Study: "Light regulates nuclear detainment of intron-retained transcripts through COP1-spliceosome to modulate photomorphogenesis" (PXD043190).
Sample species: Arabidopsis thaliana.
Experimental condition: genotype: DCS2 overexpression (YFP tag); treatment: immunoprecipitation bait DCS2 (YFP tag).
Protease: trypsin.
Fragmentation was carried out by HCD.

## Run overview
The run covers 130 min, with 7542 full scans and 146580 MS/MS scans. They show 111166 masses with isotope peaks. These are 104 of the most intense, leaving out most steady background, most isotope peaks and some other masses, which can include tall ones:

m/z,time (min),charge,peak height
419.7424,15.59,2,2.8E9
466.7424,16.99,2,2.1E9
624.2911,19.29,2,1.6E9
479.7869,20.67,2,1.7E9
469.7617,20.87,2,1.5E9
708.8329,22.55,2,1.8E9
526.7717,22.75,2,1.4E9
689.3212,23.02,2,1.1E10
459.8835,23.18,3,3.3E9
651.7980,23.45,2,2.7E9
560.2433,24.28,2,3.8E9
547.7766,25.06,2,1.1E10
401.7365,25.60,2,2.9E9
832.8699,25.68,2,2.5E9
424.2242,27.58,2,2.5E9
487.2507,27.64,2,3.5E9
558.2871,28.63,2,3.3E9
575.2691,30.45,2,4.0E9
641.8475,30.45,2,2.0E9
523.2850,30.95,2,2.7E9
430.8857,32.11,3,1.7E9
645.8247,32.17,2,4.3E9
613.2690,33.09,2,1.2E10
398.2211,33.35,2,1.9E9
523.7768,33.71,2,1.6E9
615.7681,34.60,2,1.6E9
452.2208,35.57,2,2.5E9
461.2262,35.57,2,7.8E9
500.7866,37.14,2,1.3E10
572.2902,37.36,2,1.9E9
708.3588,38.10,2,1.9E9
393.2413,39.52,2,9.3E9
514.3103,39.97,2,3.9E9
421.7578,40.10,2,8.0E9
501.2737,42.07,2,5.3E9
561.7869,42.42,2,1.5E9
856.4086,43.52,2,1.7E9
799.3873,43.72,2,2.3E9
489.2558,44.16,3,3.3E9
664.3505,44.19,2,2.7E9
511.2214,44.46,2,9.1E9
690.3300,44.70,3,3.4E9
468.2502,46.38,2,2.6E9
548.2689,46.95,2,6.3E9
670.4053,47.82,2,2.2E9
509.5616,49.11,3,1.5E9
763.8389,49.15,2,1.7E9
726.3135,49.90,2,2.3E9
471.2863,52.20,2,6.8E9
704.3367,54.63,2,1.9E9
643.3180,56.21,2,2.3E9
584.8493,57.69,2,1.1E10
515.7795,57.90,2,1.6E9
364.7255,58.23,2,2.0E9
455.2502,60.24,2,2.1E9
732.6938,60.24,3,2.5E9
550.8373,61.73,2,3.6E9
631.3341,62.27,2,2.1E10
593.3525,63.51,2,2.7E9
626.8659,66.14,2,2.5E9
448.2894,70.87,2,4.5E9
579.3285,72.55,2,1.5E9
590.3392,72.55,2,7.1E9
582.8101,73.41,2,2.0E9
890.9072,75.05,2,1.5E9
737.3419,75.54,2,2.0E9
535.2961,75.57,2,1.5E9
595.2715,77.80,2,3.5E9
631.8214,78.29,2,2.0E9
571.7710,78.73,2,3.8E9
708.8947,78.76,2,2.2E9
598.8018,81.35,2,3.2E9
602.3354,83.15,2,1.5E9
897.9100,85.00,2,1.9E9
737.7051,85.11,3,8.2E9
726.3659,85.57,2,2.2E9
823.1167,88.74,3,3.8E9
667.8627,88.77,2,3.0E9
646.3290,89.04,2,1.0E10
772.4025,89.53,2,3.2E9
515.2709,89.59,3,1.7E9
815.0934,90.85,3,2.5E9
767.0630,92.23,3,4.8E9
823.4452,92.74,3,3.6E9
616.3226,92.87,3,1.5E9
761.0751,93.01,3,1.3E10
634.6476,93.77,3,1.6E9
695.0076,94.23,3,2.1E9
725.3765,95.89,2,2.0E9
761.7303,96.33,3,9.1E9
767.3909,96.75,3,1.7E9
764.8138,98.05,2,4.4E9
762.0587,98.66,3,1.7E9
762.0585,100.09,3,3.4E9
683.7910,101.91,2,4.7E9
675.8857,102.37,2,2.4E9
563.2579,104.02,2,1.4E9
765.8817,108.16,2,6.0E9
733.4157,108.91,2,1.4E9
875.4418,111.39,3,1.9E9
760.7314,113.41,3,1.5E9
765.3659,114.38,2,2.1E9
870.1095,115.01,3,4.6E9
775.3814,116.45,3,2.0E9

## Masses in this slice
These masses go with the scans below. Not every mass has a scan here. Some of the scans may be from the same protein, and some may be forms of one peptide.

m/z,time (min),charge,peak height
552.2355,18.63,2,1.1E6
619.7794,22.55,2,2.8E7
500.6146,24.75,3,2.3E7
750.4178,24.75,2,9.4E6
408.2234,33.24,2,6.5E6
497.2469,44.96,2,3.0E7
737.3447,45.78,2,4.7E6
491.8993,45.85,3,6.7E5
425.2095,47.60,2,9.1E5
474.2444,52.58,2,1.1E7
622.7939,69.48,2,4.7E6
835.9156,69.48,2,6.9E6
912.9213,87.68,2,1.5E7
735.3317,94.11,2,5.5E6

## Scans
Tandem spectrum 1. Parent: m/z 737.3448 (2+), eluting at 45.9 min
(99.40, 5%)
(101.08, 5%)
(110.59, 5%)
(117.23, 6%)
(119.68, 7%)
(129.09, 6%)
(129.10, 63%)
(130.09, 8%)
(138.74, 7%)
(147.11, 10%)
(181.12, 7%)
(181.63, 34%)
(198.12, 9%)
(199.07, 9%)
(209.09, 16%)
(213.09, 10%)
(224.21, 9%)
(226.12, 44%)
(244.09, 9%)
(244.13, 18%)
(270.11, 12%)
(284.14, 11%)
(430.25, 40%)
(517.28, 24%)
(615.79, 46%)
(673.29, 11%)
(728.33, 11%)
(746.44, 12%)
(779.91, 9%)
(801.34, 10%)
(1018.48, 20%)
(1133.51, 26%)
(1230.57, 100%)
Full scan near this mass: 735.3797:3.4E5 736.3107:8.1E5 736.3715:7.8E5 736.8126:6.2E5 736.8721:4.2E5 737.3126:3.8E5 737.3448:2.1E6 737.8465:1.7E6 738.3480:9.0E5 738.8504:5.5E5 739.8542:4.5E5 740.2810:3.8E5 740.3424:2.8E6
Annotation:
y1 +K 147.11
y3 +PW 430.25
y4 +S 517.28
y9 1018.48
y10 +D 1133.51
y11 +P 1230.57
y11^2 615.79
b2 +DK 244.13
y1-H2O 129.10
y1-NH3 130.09
b2-H2O 226.12
int. PD 213.09
int. PDG 270.11
int. PW 284.14
Candidate sequences: {"DKPDGSDEISPWK": "very high"}

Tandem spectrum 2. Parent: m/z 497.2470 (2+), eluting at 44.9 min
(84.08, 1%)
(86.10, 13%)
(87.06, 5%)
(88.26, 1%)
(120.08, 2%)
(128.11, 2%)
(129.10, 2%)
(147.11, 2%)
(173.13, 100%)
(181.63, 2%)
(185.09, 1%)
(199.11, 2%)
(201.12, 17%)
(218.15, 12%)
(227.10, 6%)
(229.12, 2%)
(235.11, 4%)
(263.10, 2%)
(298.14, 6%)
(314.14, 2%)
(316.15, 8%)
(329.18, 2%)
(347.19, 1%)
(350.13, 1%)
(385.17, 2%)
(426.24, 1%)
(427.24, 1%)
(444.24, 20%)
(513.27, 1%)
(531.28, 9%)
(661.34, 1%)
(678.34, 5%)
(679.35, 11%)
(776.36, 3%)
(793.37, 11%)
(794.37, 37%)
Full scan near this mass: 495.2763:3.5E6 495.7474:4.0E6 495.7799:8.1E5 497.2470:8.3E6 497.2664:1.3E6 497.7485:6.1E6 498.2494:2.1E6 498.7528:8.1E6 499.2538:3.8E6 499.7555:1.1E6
Annotation:
y1 +K 147.11
y2 +A 218.15
y3 +E 347.19
y4 +P 444.24
y5 +S 531.28
y6 +F 678.34
y7 +D 793.37
b2 +SL 201.12
b3 +D 316.15
y1-H2O 129.10
y3-H2O 329.18
y4-H2O 426.24
y5-H2O 513.27
b3-H2O 298.14
a2 173.13
int. SP 185.09
int. PE-CO 199.11
int. PE 227.10
int. LD 229.12
int. FS 235.11
int. DF 263.10
int. SPE 314.14
int. DFS 350.13
int. SPEA 385.17
immonium K-NH3 84.08
immonium L/I 86.10
immonium F 120.08
Candidate sequences: {"SLDFSPEAK": "very high"}

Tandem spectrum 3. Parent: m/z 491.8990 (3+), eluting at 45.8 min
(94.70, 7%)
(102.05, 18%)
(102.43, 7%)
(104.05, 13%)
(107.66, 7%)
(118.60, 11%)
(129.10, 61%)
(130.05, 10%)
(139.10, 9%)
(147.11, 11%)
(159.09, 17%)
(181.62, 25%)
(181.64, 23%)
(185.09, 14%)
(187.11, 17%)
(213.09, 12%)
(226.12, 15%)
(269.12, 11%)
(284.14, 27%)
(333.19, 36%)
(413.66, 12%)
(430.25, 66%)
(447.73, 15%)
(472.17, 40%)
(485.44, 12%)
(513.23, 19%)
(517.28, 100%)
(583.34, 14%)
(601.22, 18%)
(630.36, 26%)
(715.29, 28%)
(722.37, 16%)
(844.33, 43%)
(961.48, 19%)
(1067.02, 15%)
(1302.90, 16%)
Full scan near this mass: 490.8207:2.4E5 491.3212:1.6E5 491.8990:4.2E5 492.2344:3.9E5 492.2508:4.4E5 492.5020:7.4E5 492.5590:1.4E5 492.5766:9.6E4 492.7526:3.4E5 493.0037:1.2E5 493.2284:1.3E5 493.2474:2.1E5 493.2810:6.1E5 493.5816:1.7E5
The same neutral mass as scan 1, at another charge and at about the same time. Recurring here: scan 1's y1, y3 and y4.
Annotation:
y1 +K 147.11
y2 +W 333.19
y3 +P 430.25
y4 +S 517.28
y5 +I 630.36
y8 +SDE 961.48
b5 513.23
b7 +SD 715.29
b8 +E 844.33
y1-H2O 129.10
b2-H2O 226.12
b8-H2O^2 413.66
int. SP 185.09
int. PD 213.09
int. PW 284.14
immonium E 102.05
immonium W 159.09
Candidate sequences: {"DKPDGSDEISPWK": "very high"}

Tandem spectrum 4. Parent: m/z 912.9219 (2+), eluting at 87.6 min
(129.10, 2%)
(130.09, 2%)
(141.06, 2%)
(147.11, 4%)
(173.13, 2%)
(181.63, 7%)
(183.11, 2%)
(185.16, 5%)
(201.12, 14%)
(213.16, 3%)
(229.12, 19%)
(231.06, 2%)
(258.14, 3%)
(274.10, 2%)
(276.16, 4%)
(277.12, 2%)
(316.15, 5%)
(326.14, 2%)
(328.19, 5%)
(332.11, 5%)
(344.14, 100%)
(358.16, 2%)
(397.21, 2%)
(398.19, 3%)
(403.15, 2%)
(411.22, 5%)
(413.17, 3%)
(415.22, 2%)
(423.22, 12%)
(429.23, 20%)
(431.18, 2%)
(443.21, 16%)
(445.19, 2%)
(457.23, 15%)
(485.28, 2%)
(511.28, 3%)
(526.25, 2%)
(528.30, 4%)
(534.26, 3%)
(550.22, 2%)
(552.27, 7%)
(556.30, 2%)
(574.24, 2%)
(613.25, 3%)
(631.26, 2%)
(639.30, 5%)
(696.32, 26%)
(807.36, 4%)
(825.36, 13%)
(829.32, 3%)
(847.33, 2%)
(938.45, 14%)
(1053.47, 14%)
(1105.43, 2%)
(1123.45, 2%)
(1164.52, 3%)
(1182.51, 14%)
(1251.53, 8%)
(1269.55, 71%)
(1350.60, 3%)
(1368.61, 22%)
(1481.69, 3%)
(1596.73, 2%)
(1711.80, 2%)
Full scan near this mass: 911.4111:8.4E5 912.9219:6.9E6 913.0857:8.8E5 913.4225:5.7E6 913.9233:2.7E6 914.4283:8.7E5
Annotation:
y1 +K 147.11
y2 +E 276.16
y3 +F 423.22
y4 +E 552.27
y5 +S 639.30
y6 +G 696.32
y7 +E 825.36
y8 +L 938.45
y9 +D 1053.47
y10 +E 1182.51
y11 +S 1269.55
y12 +V 1368.61
y13 +L 1481.69
y14 +D 1596.73
b2 +ID 229.12
b3 +D 344.14
b4 +L 457.23
b5 +V 556.30
y1-H2O 129.10
y1-NH3 130.09
y2-H2O 258.14
y4-H2O 534.26
y7-H2O 807.36
y11-H2O 1251.53
y12-H2O 1350.60
b3-H2O 326.14
a2 201.12
a3 316.15
a4 429.23
a5 528.30
int. LV-CO 185.16
int. LV 213.16
int. DD 231.06
int. EGS 274.10
int. EF 277.12
int. DLV 328.19
int. SED 332.11
int. EDL 358.16
int. EGSE 403.15
int. DLVS 415.22
int. VSED 431.18
int. DDLV 443.21
int. SEDL 445.19
Candidate sequences: {"IDDLVSEDLEGSEFEK": "very high"}

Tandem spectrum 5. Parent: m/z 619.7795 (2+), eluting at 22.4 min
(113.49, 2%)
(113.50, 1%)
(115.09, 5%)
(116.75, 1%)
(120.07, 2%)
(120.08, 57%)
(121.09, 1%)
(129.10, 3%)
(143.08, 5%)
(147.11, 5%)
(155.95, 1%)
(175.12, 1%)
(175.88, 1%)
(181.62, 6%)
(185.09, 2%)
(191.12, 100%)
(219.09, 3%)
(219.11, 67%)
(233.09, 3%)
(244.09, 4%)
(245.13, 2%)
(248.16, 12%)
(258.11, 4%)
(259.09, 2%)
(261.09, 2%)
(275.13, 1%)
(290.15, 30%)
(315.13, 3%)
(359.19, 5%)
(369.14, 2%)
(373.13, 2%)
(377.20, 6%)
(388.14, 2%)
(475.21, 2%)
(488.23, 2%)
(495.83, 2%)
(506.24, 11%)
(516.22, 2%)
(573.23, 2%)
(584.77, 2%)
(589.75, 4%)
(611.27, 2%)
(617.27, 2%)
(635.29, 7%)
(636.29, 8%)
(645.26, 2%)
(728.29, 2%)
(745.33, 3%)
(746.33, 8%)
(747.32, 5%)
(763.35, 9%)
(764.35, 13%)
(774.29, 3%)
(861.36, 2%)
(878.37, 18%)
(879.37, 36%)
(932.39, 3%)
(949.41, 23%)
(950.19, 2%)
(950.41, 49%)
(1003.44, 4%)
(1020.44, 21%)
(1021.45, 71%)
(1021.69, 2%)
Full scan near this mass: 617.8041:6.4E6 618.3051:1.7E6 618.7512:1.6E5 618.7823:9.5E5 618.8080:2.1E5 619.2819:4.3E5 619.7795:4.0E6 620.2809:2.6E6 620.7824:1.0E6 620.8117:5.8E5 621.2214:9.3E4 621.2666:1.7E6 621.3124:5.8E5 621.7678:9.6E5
Annotation:
y1 +K 147.11
y2 +T 248.16
y3 +E 377.20
y4 +E 506.24
y5 +E 635.29
y6 +Q 763.35
y7 +D 878.37
y8 +A 949.41
y8^2 475.21
y9 +A 1020.44
b2 +AF 219.11
b3 +A 290.15
y1-H2O 129.10
y3-H2O 359.19
y4-H2O 488.23
y5-H2O 617.27
y6-H2O 745.33
a2 191.12
prec-NH3^2 611.27
int. AA-CO 115.09
int. AA 143.08
int. DQ 244.09
int. QE 258.11
int. EE 259.09
int. ADQ 315.13
int. DQE 373.13
immonium F 120.08
Candidate sequences: {"AFAADQEEETK": "very high"}

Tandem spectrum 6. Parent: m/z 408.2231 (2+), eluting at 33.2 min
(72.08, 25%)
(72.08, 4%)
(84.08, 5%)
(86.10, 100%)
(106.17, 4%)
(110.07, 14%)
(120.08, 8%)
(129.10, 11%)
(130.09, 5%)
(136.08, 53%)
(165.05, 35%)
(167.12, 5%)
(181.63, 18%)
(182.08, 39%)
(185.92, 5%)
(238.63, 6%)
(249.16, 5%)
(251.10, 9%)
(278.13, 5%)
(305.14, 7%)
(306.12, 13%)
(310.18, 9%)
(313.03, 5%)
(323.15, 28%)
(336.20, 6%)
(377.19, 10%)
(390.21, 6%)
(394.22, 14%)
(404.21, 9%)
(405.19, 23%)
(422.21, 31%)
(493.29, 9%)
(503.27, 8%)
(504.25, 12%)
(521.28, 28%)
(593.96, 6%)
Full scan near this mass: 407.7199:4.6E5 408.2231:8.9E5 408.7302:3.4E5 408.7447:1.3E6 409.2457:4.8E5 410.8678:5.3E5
Annotation:
y1 +Y 182.08
b3 +QGH 323.15
b4 +V 422.21
b5 +V 521.28
b3-H2O 305.14
b3-NH3 306.12
b4-H2O 404.21
b4-NH3 405.19
b5-H2O 503.27
b5-NH3 504.25
a4 394.22
a5 493.29
int. HVV 336.20
immonium V 72.08
immonium L/I 86.10
immonium H 110.07
immonium Y 136.08
Candidate sequences: {"QGHVVIY": "very high"}

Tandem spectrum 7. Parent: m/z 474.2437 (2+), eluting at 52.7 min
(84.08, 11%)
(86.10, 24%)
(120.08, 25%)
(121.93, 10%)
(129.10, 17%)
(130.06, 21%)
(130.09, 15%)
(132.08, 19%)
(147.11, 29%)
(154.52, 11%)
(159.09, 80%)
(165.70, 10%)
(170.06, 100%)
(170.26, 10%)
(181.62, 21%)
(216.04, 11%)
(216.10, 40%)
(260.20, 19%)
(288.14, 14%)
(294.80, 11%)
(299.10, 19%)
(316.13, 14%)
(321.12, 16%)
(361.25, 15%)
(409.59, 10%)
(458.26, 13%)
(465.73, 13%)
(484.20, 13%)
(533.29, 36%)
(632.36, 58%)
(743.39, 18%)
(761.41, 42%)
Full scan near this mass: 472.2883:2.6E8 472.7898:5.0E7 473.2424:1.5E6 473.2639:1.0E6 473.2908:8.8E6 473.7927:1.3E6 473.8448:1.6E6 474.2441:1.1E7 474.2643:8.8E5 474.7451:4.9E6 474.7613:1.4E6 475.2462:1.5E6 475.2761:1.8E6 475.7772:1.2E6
Annotation:
y1 +K 147.11
y2 +I 260.20
y3 +T 361.25
y5 +GD 533.29
y6 +V 632.36
y7 +E 761.41
b2 +WE 316.13
y1-H2O 129.10
y1-NH3 130.09
y4-H2O 458.26
y7-H2O 743.39
a2 288.14
prec-NH3^2 465.73
immonium K-NH3 84.08
immonium L/I 86.10
immonium W 159.09
Candidate sequences: {"WEVGDTIK": "very high"}

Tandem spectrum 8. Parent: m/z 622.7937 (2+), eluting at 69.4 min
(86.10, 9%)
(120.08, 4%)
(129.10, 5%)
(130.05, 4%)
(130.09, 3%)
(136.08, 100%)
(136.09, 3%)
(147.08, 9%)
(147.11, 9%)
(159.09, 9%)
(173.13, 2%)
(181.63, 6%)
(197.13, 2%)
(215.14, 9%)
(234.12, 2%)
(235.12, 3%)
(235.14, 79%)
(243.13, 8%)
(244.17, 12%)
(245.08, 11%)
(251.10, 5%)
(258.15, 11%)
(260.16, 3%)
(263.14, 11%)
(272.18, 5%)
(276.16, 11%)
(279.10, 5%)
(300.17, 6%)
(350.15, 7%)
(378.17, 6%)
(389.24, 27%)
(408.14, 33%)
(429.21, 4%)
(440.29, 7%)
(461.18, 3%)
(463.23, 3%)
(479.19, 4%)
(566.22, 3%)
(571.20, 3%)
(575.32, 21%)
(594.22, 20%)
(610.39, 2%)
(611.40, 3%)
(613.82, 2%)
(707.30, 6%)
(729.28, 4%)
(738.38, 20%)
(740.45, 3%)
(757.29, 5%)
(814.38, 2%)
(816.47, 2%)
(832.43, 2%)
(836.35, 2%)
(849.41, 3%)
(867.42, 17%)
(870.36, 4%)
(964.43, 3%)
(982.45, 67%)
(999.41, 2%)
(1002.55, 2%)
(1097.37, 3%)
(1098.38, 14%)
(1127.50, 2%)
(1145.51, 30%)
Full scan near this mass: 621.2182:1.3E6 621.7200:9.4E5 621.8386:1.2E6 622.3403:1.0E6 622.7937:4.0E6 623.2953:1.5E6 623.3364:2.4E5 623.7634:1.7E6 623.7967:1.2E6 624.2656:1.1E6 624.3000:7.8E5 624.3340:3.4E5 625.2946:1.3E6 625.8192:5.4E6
Annotation:
y1 +K 147.11
y2 +E 276.16
y3 +L 389.24
y4 +W 575.32
y5 +Y 738.38
y6 +E 867.42
y7 +D 982.45
y8 +Y 1145.51
b2 +VY 263.14
b3 +D 378.17
y1-H2O 129.10
y1-NH3 130.09
y2-H2O 258.15
y6-H2O 849.41
y7-H2O 964.43
y8-H2O 1127.50
a2 235.14
int. LE-CO 215.14
int. LE 243.13
int. DE 245.08
int. YD-CO 251.10
int. WL-CO 272.18
int. YD 279.10
int. WL 300.17
int. YW 350.15
int. YDE 408.14
int. WLE 429.21
int. EYW-H2O 461.18
int. EYW 479.19
int. YDEY 571.20
int. DEYW 594.22
immonium L/I 86.10
immonium Y 136.08
immonium W 159.09
Candidate sequences: {"VYDEYWLEK": "very high"}

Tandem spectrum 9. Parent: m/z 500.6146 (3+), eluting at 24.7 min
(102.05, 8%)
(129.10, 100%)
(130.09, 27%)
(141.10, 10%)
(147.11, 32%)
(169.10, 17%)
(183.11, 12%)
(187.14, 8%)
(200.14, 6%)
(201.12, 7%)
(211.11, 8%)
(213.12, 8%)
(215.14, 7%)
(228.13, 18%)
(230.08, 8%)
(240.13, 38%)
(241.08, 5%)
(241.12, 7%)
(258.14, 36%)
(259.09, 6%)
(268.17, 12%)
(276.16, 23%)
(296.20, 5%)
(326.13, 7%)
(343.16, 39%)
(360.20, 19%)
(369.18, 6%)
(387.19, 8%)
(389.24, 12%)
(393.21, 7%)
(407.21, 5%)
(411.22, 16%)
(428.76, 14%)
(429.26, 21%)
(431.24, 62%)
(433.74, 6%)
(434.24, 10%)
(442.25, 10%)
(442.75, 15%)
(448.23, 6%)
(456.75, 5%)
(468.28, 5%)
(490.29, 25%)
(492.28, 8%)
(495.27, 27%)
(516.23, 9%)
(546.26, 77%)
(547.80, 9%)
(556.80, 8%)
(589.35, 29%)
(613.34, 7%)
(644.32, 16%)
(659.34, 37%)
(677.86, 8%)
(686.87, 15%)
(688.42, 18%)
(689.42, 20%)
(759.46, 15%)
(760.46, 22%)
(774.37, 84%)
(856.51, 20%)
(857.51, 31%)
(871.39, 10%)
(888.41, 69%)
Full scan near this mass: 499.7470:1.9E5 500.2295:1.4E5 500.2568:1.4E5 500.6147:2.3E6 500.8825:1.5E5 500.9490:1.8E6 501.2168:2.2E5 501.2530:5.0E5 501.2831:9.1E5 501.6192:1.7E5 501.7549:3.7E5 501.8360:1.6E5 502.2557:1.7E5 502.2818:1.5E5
Annotation:
y1 +K 147.11
y2 +E 276.16
y3 +I 389.24
y4 +T 490.29
y5 +V 589.35
y6 +V 688.42
y7 +A 759.46
y8 +P 856.51
y8^2 428.76
b2 +KE 258.14
b3 +E 387.19
b4 +E 516.23
b5 +K 644.32
y1-H2O 129.10
y1-NH3 130.09
b2-H2O 240.13
b2-NH3 241.12
b3-H2O 369.18
int. PAV 268.17
int. PAVVT 468.28
immonium E 102.05
Candidate sequences: {"KEEEKPAVVTIEK": "very high"}

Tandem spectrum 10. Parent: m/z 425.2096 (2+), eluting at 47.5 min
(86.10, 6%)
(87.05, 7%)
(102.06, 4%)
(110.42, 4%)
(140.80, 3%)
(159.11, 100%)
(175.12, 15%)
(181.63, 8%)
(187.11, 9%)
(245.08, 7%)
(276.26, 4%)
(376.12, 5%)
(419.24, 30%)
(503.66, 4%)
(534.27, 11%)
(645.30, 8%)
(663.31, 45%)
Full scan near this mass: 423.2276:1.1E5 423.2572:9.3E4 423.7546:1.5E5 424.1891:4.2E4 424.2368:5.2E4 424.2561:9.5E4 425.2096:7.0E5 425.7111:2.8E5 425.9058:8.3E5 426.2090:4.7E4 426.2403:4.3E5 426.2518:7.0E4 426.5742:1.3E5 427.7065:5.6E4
Annotation:
y1 +R 175.12
y3 +ML 419.24
y4 +D 534.27
y5 +E 663.31
b2 +SV 187.11
y5-H2O 645.30
a2 159.11
int. ED 245.08
int. EDM 376.12
immonium L/I 86.10
immonium E 102.06
Candidate sequences: {"SVEDMLR": "high"}

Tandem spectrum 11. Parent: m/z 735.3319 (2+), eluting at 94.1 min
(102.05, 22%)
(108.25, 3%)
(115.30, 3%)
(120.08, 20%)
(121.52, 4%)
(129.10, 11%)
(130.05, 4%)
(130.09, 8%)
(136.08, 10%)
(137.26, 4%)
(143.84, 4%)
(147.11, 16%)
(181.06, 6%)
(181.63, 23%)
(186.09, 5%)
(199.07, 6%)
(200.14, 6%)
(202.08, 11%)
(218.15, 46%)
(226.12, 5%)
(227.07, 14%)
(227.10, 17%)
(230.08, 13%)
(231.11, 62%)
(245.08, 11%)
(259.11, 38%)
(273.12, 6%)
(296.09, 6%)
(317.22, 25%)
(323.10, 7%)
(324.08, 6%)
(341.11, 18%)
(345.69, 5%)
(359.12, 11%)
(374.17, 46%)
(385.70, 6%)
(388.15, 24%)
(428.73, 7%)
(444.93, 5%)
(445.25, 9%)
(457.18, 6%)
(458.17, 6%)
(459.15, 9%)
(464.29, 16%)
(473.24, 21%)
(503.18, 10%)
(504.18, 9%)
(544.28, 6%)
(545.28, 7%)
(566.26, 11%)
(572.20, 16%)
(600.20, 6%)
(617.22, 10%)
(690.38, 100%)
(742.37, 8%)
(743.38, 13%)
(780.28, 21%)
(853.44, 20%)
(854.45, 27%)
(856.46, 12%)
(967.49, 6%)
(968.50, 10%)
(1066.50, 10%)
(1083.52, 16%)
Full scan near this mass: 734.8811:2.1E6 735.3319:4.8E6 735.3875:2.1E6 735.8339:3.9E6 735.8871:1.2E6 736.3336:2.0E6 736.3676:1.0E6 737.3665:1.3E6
Annotation:
y1 +K 147.11
y2 +A 218.15
y3 +V 317.22
y4 +F 464.29
y6 +PE 690.38
y6^2 345.69
y7 +Y 853.44
y8 +N 967.49
b2 +(pyro)-QF 259.11
b3 +E 388.15
b4 +D 503.18
b5 +N 617.22
b6 +Y 780.28
y1-H2O 129.10
y1-NH3 130.09
y2-H2O 200.14
a2 231.11
int. DN-CO 202.08
int. ED-H2O 227.07
int. PE 227.10
int. DN 230.08
int. ED 245.08
int. EDN-H2O 341.11
int. EDN 359.12
int. PEF 374.17
int. PEFV 473.24
int. PEFVA 544.28
immonium E 102.05
immonium F 120.08
immonium Y 136.08
Candidate sequences: {"(pyro)-QFEDNYPEFVAK": "very high"}

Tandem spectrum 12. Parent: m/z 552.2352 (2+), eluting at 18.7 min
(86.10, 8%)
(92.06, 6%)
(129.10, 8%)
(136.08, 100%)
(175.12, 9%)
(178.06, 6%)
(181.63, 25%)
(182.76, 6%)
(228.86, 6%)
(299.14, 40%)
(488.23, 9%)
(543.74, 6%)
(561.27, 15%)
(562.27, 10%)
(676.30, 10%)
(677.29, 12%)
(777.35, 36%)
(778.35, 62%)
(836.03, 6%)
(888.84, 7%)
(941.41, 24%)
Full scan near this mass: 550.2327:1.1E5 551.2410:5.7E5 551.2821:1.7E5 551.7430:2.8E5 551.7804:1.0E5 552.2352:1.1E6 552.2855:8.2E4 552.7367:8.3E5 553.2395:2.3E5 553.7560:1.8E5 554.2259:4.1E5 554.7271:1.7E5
Annotation: nothing assigned
Candidate sequences: unknown

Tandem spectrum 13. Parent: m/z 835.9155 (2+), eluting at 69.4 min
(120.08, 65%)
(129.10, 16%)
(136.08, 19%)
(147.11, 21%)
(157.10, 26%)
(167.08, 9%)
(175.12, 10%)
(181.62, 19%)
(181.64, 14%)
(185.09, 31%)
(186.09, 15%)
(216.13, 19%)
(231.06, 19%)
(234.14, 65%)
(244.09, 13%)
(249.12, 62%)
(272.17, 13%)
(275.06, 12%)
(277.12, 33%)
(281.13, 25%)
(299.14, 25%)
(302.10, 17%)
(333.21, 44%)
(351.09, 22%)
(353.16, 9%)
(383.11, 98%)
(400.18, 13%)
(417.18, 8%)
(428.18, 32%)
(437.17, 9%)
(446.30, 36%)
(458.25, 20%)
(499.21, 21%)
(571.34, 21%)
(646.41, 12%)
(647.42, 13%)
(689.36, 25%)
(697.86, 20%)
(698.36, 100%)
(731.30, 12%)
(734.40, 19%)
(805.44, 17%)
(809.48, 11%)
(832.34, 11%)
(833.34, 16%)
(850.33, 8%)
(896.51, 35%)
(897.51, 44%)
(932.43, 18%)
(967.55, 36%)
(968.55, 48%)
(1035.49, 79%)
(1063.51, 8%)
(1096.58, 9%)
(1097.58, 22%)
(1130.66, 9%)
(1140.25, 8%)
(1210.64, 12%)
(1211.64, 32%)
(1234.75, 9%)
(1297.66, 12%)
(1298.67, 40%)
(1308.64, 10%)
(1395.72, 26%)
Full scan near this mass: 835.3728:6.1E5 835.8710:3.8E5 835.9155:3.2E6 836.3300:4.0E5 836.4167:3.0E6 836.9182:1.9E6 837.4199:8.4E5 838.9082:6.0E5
Annotation:
y1 +K 147.11
y2 +S 234.14
y3 +V 333.21
y4 +I 446.30
y6 +TV 646.41
y7 +Y 809.48
y8 +S 896.51
y9 +A 967.55
y11 +NE 1210.64
y12 +S 1297.66
y13^2 +P 697.86
b2 +FE 277.12
y1-H2O 129.10
y2-H2O 216.13
a2 249.12
int. PSN-H2O 281.13
int. PSN 299.14
int. EPSN 428.18
int. PSNEA 499.21
immonium F 120.08
immonium Y 136.08
Candidate sequences: {"FEPSNEASYTVIVSK": "very high"}

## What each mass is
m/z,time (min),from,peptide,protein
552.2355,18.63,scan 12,no label,-
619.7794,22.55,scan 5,AFAADQEEETK,PATL2
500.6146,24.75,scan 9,KEEEKPAVVTIEK,PATL2
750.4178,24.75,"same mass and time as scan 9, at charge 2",KEEEKPAVVTIEK,PATL2
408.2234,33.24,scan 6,QGHVVIY,PATL2
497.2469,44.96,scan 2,SLDFSPEAK,PATL2
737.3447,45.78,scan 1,DKPDGSDEISPWK,Nucleusenvelope protein (Q8VYY8)
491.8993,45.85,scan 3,DKPDGSDEISPWK,Nucleusenvelope protein (Q8VYY8)
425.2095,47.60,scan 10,SVEDMLR,Nucleusenvelope protein (Q8VYY8)
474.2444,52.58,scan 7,WEVGDTIK,hypothetical protein (A0A7G2E5K6)
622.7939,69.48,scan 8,VYDEYWLEK,Nucleusenvelope protein (Q8VYY8)
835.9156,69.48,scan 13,FEPSNEASYTVIVSK,PATL2
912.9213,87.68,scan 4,IDDLVSEDLEGSEFEK,PATL2
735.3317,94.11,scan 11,(pyro)-QFEDNYPEFVAK,PATL2

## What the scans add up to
- Scans 1, 3, 8 and 10: 3 peptides of Nucleusenvelope protein (At2g43630, Q8VYY8). These scans cover residues 83-95, 105-111 and 225-233 of its 274 residues.
- Scans 2, 4, 5, 6, 9, 11 and 13: 7 peptides of Patellin-2 (PATL2, Q56ZI2). These scans cover residues 302-325, 398-413, 423-429, 464-472, 502-513 and 623-637 of its 683 residues.